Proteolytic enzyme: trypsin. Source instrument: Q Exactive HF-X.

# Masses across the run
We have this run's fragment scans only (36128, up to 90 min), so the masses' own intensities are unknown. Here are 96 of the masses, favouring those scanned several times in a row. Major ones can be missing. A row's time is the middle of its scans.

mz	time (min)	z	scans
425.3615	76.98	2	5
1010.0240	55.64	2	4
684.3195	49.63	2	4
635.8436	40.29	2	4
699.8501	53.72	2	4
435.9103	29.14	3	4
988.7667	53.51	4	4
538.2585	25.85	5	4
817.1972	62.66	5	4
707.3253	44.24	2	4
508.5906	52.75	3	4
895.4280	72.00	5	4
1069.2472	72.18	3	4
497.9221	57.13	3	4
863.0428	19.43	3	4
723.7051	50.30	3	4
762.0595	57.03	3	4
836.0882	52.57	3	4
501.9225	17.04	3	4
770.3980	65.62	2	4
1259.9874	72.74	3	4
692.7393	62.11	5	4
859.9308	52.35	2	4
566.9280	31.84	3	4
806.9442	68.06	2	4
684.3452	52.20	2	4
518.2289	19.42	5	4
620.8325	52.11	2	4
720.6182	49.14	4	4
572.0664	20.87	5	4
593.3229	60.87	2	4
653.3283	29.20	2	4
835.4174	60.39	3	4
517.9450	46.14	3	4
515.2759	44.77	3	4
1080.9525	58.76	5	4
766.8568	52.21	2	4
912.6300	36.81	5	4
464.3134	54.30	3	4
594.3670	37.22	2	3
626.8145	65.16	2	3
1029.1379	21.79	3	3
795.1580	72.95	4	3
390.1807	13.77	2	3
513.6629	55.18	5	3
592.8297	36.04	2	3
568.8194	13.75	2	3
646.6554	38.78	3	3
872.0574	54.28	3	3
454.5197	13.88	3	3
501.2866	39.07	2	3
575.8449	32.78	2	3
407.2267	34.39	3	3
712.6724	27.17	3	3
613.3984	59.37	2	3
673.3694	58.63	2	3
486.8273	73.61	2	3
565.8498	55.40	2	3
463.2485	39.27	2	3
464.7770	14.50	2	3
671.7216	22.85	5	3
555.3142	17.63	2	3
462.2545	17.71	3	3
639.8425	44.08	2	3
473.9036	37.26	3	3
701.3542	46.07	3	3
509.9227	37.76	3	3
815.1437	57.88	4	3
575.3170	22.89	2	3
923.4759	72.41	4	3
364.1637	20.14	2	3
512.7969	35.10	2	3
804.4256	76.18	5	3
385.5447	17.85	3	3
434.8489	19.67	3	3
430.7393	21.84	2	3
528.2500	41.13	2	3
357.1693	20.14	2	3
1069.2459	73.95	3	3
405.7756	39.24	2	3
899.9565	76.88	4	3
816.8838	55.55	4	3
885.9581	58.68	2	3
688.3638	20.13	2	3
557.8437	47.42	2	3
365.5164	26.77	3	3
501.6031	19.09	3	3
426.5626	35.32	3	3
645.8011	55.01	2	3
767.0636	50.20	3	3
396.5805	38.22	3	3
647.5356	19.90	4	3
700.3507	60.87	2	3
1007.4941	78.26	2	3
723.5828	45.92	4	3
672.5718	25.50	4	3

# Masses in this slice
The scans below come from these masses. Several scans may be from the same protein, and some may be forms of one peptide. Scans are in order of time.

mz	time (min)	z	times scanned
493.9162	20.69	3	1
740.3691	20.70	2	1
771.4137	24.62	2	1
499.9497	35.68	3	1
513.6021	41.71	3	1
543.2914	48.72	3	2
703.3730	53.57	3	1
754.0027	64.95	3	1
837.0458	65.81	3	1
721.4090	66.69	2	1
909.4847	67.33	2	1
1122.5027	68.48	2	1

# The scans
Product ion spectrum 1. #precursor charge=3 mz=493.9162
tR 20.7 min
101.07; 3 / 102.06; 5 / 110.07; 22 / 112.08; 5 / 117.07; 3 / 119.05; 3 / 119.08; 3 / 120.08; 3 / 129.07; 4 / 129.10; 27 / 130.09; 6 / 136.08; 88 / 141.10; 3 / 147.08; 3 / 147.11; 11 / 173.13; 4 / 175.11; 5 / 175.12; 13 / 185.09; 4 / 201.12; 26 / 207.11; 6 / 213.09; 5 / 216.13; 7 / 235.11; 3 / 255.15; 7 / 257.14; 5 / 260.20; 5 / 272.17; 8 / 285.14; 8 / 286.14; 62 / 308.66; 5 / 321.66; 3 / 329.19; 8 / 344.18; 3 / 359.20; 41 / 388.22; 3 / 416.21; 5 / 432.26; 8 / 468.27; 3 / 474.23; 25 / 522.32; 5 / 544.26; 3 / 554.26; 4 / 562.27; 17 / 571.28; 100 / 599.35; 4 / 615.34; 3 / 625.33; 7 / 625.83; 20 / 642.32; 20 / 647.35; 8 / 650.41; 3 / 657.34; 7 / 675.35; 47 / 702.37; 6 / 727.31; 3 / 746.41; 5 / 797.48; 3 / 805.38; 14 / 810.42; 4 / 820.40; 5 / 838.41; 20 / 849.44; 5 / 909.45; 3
Potential peptides:
1. KMTGSGIYAPDSPR [99%]
Fragment annotation:
  136.08 imm(Y)
  175.12 y1
  185.09 internal SP
  207.11 internal YA-CO
  213.09 internal PD
  235.11 internal YA
  255.15 y2-NH3
  272.17 y2
  286.14 y5^2
  321.66 y6^2
  359.20 y3
  474.23 y4
  544.26 b6-H2O
  554.26 y5-NH3
  562.27 b6
  571.28 y5
  642.32 y6
  647.35 a7
  657.34 b7-H2O
  675.35 b7
  805.38 y7
  810.42 a8
  820.40 b8-H2O
  838.41 b8
  909.45 b9

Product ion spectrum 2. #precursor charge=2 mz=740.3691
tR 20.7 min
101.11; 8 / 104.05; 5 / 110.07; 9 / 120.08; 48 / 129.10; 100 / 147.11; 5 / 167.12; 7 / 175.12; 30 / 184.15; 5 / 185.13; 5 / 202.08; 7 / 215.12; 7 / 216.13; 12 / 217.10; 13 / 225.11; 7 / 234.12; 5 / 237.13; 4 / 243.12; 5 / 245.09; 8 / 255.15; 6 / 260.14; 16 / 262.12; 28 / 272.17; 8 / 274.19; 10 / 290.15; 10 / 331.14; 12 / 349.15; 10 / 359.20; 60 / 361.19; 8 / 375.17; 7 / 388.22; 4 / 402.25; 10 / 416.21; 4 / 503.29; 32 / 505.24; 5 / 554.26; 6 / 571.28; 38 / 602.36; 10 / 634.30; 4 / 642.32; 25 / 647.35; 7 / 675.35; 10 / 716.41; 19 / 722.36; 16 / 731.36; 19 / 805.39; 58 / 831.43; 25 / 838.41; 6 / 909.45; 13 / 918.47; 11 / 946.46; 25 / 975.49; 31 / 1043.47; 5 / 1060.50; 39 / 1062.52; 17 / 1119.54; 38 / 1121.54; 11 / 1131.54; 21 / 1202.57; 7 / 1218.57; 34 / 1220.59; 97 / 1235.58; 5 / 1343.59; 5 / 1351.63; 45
The same neutral mass as scan 1, at another charge and at about the same time. Recurring here: that scan's b8, b9, y1, y2, y3, y5, y6 and y7.
Potential peptides:
1. KMTGSGIYAPDSPR [99%]
Fragment annotation:
  101.11 a1
  104.05 imm(M)
  175.12 y1
  202.08 internal GSG
  243.12 b2-NH3
  255.15 y2-NH3
  260.14 b2
  272.17 y2
  359.20 y3
  361.19 b3
  505.24 b5
  554.26 y5-NH3
  571.28 y5
  642.32 y6
  647.35 a7
  675.35 b7
  731.36 parent-H2O^2
  805.39 y7
  838.41 b8
  909.45 b9
  918.47 y8
  975.49 y9
  1062.52 y10
  1119.54 y11
  1121.54 b11
  1202.57 y12-H2O
  1220.59 y12
  1351.63 y13

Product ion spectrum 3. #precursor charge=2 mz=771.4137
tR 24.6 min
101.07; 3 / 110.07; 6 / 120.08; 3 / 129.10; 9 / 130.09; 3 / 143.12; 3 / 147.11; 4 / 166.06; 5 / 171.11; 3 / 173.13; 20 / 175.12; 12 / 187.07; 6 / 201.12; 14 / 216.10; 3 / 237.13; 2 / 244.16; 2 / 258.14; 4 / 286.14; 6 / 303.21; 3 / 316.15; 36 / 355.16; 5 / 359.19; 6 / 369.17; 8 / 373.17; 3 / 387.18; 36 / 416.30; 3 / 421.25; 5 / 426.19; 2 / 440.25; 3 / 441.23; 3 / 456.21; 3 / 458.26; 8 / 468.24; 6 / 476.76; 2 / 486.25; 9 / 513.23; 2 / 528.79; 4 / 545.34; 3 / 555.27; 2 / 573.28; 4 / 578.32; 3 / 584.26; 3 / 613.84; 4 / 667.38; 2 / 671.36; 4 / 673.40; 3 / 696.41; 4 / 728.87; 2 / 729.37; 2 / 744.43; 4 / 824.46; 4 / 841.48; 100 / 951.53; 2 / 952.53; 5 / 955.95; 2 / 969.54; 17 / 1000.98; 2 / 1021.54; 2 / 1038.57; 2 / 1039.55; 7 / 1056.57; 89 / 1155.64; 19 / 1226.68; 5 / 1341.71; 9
Potential peptides:
1. SLDAVSQPAQELKR [99%]
Fragment annotation:
  101.07 imm(Q)
  143.12 internal AV-CO
  171.11 internal AV
  173.13 a2
  175.12 y1
  187.07 internal DA
  201.12 b2
  216.10 internal SQ
  258.14 internal AVS
  286.14 internal DAV
  303.21 y2
  316.15 b3
  359.19 a4
  369.17 b4-H2O
  373.17 internal DAVS
  387.18 b4
  416.30 y3
  421.25 y7^2
  426.19 internal PAQE
  458.26 a5
  468.24 b5-H2O
  476.76 y8-NH3^2
  486.25 b5
  528.79 y9^2
  545.34 y4
  555.27 b6-H2O
  573.28 b6
  578.32 y10^2
  613.84 y11^2
  667.38 internal PAQELK
  671.36 y12^2
  673.40 y5
  744.43 y6
  824.46 y7-NH3
  841.48 y7
  951.53 y8-H2O
  969.54 y8
  1038.57 y9-H2O
  1039.55 y9-NH3
  1056.57 y9
  1155.64 y10
  1226.68 y11
  1341.71 y12

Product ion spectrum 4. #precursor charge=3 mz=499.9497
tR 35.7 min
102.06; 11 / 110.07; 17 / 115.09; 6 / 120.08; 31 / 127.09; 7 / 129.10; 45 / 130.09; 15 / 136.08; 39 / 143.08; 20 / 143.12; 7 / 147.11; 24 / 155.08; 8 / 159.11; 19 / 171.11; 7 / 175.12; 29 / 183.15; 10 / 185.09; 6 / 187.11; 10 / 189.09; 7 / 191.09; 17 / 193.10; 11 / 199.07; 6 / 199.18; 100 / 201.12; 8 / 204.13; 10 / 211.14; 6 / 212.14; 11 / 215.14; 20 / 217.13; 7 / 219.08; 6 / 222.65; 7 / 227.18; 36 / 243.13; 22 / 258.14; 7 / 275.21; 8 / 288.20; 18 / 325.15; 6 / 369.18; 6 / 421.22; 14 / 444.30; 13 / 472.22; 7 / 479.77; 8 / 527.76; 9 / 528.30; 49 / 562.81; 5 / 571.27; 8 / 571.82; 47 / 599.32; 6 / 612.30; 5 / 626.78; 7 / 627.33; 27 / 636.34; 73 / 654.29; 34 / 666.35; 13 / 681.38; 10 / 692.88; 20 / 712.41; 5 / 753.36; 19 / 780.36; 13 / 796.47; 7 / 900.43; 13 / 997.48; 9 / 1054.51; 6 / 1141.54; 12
Potential peptides:
1. LLESPSAALGDIRR [99%]
Fragment annotation:
  102.06 imm(E)
  175.12 y1
  199.18 a2
  222.65 y3^2
  227.18 b2
  444.30 y3
  479.77 y9^2
  528.30 y10^2
  562.81 y11-H2O^2
  571.82 y11^2
  599.32 y5-NH3
  627.33 b6
  636.34 y12^2
  692.88 y13^2
  712.41 y6-NH3

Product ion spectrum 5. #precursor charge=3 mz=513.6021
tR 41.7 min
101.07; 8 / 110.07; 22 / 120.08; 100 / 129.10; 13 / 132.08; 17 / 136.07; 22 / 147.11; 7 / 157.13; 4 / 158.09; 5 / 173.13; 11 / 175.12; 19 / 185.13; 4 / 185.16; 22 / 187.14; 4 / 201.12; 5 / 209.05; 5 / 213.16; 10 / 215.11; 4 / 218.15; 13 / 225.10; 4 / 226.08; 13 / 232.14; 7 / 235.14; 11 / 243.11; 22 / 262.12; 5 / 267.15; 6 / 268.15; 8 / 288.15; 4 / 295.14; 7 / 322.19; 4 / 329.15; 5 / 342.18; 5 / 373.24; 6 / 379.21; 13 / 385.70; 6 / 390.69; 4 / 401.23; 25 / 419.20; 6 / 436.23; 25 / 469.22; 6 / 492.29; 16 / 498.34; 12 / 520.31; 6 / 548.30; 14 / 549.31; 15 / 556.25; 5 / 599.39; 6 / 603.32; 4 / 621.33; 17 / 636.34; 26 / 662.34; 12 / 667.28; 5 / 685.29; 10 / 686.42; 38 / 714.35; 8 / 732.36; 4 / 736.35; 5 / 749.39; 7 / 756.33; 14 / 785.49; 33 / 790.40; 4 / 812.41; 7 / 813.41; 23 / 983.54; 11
Potential peptides:
1. RMLFNQQELFGR [99%]
Fragment annotation:
  101.07 imm(Q)
  120.08 imm(F)
  158.09 y1-NH3
  175.12 y1
  201.12 b3^2
  215.11 y2-NH3
  232.14 y2
  288.15 b2
  373.24 a3
  379.21 y3
  401.23 b3
  492.29 y4
  520.31 a4
  548.30 b4
  603.32 y5-H2O
  621.33 y5
  662.34 b5
  732.36 y6-NH3
  749.39 y6
  790.40 b6

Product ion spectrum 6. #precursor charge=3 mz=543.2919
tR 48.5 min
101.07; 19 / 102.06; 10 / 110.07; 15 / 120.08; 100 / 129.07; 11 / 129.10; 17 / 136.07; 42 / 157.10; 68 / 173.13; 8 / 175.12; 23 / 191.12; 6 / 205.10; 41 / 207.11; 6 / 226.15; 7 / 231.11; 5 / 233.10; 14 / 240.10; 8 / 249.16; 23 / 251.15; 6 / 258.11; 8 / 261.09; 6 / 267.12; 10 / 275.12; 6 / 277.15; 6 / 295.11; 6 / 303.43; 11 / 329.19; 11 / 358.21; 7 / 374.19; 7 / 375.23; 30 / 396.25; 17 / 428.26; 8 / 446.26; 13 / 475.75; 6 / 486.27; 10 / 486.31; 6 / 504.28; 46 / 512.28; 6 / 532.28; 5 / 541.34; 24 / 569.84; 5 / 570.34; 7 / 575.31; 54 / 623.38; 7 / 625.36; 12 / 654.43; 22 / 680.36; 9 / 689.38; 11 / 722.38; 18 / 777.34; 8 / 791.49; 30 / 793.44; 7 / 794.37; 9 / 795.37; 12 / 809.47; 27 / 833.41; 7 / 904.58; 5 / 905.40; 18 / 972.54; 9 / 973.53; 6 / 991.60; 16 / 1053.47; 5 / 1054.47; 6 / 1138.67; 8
Potential peptides:
1. TMEQFSIHIIVGPR [99%]
Fragment annotation:
  101.07 imm(Q)
  102.06 imm(E)
  110.07 imm(H)
  120.08 imm(F)
  175.12 y1
  205.10 a2
  233.10 b2
  329.19 y3
  396.25 y7^2
  428.26 y4
  541.34 y5
  569.84 y10^2
  625.36 y11-NH3^2
  654.43 y6
  689.38 y12-H2O^2
  791.49 y7
  904.58 y8
  991.60 y9
  1138.67 y10

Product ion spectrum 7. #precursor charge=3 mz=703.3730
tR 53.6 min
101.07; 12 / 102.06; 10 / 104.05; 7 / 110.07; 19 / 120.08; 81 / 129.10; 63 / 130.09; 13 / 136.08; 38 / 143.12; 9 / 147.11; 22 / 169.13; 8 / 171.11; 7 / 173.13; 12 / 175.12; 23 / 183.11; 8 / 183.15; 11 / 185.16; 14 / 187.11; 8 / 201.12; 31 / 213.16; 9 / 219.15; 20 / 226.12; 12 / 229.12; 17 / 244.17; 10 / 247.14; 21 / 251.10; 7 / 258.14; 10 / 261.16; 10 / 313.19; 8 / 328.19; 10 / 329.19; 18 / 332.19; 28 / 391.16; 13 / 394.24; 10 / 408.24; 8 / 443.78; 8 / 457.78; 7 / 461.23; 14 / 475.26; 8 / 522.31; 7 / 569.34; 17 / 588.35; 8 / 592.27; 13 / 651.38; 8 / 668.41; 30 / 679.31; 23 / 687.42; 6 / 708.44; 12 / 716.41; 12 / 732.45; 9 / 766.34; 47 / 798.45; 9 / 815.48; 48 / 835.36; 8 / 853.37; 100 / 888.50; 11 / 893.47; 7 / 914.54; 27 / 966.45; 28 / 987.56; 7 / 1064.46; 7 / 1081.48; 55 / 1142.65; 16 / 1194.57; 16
Potential peptides:
1. LNKNVVFVIDISSSMEGQK [99%]
Fragment annotation:
  101.07 imm(Q)
  102.06 imm(E)
  104.05 imm(M)
  120.08 imm(F)
  129.10 y1-H2O
  130.09 y1-NH3
  147.11 y1
  173.13 internal IS-CO
  183.11 internal IS-H2O
  185.16 internal VI-CO
  201.12 internal IS
  213.16 internal VI
  219.15 internal VF-CO
  229.12 internal ID
  247.14 internal VF
  258.14 y2-NH3
  313.19 internal NVV
  328.19 internal VID
  332.19 y3
  408.24 b7^2
  457.78 b8^2
  461.23 y4
  475.26 internal FVID
  569.34 b5
  592.27 y5
  651.38 b6-NH3
  668.41 b6
  679.31 y6
  766.34 y7
  798.45 b7-NH3
  815.48 b7
  835.36 y8-H2O
  853.37 y8
  914.54 b8
  966.45 y9
  1064.46 y10-NH3
  1081.48 y10
  1142.65 b10
  1194.57 y11

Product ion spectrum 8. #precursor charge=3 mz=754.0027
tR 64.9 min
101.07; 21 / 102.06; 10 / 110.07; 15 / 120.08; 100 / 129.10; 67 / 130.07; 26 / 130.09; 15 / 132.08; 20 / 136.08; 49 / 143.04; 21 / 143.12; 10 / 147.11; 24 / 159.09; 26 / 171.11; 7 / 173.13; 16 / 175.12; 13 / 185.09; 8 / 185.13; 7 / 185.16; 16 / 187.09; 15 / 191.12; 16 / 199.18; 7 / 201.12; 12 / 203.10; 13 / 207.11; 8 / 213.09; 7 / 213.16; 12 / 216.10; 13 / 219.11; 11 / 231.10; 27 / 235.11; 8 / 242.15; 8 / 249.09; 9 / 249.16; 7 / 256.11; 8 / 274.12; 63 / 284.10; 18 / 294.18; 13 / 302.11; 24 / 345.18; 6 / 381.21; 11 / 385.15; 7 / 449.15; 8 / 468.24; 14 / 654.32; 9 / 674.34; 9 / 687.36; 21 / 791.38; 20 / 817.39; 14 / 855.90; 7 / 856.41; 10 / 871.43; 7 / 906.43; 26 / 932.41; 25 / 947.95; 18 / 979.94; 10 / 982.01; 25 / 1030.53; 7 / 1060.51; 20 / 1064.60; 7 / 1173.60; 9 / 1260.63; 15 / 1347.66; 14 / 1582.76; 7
Potential peptides:
1. DWM(+15.99)TESFSSLKDYWSSFK [99%]
Fragment annotation:
  102.06 imm(E)
  120.08 imm(F)
  129.10 y1-H2O
  130.09 y1-NH3
  136.08 imm(Y)
  147.11 y1
  159.09 imm(W)
  173.13 internal SL-CO
  201.12 internal SL
  203.10 internal TE-CO
  207.11 internal SF-CO
  213.09 internal TE-H2O
  231.10 internal TE
  235.11 internal SF
  249.09 internal M(+15.99)T
  274.12 a2
  284.10 b2-H2O
  294.18 y2
  302.11 b2
  381.21 y3
  385.15 b3-CH4SO
  449.15 b3
  468.24 y4
  654.32 y5
  674.34 y11^2
  791.38 y13^2
  817.39 y6
  855.90 y14^2
  856.41 y14^2 isotope
  906.43 y15^2
  932.41 y7
  947.95 y16-CH4SO^2
  979.94 y16^2
  1060.51 y8
  1173.60 y9
  1260.63 y10
  1347.66 y11

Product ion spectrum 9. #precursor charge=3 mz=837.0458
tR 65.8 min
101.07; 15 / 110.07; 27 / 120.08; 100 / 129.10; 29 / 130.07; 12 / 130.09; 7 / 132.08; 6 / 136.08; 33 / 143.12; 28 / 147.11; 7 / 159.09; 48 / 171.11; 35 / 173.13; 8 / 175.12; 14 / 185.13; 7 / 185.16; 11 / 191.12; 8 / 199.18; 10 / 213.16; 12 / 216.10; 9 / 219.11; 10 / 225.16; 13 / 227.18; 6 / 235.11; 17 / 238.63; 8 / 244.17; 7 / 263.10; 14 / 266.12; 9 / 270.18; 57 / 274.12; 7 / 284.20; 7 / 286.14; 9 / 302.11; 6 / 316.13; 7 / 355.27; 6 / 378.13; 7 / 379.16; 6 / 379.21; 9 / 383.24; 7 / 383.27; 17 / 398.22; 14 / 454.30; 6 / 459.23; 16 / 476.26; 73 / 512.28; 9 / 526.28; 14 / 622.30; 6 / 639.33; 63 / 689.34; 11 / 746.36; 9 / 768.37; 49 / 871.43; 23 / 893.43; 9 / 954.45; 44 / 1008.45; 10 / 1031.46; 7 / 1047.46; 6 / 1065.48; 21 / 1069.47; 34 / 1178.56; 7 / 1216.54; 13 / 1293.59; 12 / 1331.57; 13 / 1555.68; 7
Potential peptides:
1. FLHQYGFDGLDFDWEYPGFR [99%]
Fragment annotation:
  101.07 imm(Q)
  110.07 imm(H)
  120.08 imm(F)
  136.08 imm(Y)
  143.12 internal GL-CO
  159.09 imm(W)
  171.11 internal GL
  175.12 y1
  235.11 internal FD-CO
  238.63 y4^2
  263.10 internal FD
  266.12 internal HQ
  274.12 internal DW-CO
  286.14 internal DGL
  302.11 internal DW
  316.13 internal WE
  378.13 internal DFD
  379.21 y3
  398.22 b3
  459.23 y4-NH3
  476.26 y4
  526.28 b4
  622.30 y5-NH3
  639.33 y5
  689.34 b5
  746.36 b6
  768.37 y6
  893.43 b7
  954.45 y7
  1008.45 b8
  1047.46 b9-H2O
  1065.48 b9
  1069.47 y8
  1178.56 b10
  1216.54 y9
  1293.59 b11
  1331.57 y10
  1555.68 b13

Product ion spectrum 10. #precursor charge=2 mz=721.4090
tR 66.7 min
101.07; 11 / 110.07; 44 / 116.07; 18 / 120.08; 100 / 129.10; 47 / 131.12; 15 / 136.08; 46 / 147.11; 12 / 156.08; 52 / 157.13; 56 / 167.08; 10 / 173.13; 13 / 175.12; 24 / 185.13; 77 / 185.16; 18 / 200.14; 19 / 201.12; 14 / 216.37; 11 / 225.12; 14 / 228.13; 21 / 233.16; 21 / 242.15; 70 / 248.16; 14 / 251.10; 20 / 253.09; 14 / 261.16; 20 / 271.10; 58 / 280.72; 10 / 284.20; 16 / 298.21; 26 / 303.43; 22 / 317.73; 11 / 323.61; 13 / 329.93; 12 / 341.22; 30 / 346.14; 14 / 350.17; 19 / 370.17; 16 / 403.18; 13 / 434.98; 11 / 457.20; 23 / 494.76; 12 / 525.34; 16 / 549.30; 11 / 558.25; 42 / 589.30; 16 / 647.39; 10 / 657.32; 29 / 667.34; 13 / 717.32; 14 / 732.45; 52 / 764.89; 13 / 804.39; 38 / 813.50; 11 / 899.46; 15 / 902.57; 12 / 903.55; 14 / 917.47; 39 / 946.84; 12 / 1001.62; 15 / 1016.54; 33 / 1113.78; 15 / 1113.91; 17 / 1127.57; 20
Potential peptides:
1. ALLQVLFVTSVDH [99%]
Fragment annotation:
  101.07 imm(Q)
  110.07 imm(H)
  120.08 imm(F)
  156.08 y1
  157.13 a2
  173.13 internal VT-CO
  185.13 b2
  200.14 internal QV-CO
  201.12 internal VT
  228.13 internal QV
  233.16 internal LF-CO
  242.15 internal LQ
  253.09 y2-H2O
  261.16 internal LF
  271.10 y2
  298.21 b3
  341.22 internal LQV
  370.17 y3
  403.18 internal TSVD
  457.20 y4
  525.34 b5
  558.25 y5
  657.32 y6
  804.39 y7
  899.46 y8-H2O
  917.47 y8
  1016.54 y9
  1127.57 y10-NH3

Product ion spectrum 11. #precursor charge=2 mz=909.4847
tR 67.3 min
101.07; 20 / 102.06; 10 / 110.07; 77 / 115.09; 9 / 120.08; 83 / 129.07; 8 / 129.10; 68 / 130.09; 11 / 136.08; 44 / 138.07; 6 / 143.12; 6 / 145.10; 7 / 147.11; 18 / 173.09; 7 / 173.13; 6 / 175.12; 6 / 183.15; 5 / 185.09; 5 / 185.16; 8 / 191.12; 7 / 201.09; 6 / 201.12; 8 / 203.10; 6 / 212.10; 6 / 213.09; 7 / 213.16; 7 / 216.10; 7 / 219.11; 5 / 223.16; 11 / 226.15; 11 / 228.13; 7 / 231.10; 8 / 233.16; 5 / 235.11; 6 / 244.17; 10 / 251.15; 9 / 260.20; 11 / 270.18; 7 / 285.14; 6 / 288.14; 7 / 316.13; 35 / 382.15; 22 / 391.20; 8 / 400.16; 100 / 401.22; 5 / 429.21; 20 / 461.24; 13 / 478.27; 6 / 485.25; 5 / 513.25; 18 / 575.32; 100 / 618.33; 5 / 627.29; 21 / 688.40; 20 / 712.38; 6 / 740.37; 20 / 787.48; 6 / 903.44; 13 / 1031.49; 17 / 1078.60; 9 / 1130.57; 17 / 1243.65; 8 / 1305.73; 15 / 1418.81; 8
Potential peptides:
1. DFHINLYQVLPW(+31.99)LK [90%]
Fragment annotation:
  101.07 imm(Q)
  110.07 imm(H)
  120.08 imm(F)
  129.10 y1-H2O
  130.09 y1-NH3
  136.08 imm(Y)
  147.11 y1
  185.16 internal VL-CO
  213.16 internal VL
  223.16 internal HI-CO
  228.13 internal IN
  235.11 a2
  251.15 internal HI
  260.20 y2
  285.14 internal FH
  288.14 internal PW(+31.99)-CO
  316.13 internal PW(+31.99)
  382.15 b3-H2O
  391.20 internal NLY
  400.16 b3
  429.21 internal LPW(+31.99)
  461.24 y3-NH3
  478.27 y3
  485.25 a4
  513.25 b4
  575.32 y4
  627.29 b5
  688.40 y5
  712.38 a6
  740.37 b6
  787.48 y6
  903.44 b7
  1031.49 b8
  1078.60 y8
  1130.57 b9
  1243.65 b10
  1305.73 y10
  1418.81 y11

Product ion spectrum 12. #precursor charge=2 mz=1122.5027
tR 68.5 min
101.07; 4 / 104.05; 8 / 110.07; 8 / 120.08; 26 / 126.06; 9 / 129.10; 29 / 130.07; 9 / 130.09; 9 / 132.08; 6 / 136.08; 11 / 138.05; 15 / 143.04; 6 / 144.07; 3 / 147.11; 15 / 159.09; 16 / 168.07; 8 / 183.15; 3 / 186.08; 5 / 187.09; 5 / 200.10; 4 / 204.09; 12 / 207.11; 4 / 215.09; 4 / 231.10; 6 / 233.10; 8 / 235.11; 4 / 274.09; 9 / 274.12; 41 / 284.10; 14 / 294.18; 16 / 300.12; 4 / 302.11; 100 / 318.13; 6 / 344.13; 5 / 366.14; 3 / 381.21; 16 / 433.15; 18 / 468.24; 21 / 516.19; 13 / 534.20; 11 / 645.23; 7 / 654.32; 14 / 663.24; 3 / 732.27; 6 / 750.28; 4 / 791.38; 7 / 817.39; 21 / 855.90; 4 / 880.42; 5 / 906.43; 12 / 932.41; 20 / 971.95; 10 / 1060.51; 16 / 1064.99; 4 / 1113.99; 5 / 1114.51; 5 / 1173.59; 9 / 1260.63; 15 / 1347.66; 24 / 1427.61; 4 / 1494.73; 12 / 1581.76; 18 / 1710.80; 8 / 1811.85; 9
Compared with scan 8, the neutral mass is about 16.00 Da lighter. Shared peaks include that scan's y7, y8, y9, y10, y11, y13^2, y14^2 and y15^2. Shifted by that mass, divided by the ion's charge: that scan's b3 to 433.15, y16^2 to 971.95.
Potential peptides:
1. DWMTESFSSLKDYWSSFK [99%]
Fragment annotation:
  104.05 imm(M)
  120.08 imm(F)
  129.10 y1-H2O
  130.09 y1-NH3
  136.08 imm(Y)
  147.11 y1
  159.09 imm(W)
  207.11 internal SF-CO
  215.09 internal MT-H2O
  231.10 internal TE
  233.10 internal MT
  235.11 internal SF
  274.12 a2
  284.10 b2-H2O
  294.18 y2
  302.11 b2
  318.13 internal WM
  381.21 y3
  433.15 b3
  468.24 y4
  516.19 b4-H2O
  534.20 b4
  645.23 b5-H2O
  654.32 y5
  663.24 b5
  732.27 b6-H2O
  750.28 b6
  791.38 y13^2
  817.39 y6
  855.90 y14^2
  906.43 y15^2
  932.41 y7
  971.95 y16^2
  1060.51 y8
  1064.99 y17^2
  1113.99 parent-NH3^2
  1173.59 y9
  1260.63 y10
  1347.66 y11
  1427.61 b12
  1494.73 y12
  1581.76 y13
  1710.80 y14
  1811.85 y15

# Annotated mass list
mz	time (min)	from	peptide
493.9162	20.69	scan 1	KMTGSGIYAPDSPR
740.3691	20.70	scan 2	KMTGSGIYAPDSPR
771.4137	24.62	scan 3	SLDAVSQPAQELKR
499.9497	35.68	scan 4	LLESPSAALGDIRR
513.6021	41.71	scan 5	RMLFNQQELFGR
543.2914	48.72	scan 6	TMEQFSIHIIVGPR
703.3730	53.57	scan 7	LNKNVVFVIDISSSMEGQK
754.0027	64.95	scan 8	DWM(+15.99)TESFSSLKDYWSSFK
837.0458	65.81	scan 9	FLHQYGFDGLDFDWEYPGFR
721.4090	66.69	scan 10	ALLQVLFVTSVDH
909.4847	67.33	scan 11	DFHINLYQVLPW(+31.99)LK
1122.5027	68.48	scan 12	DWMTESFSSLKDYWSSFK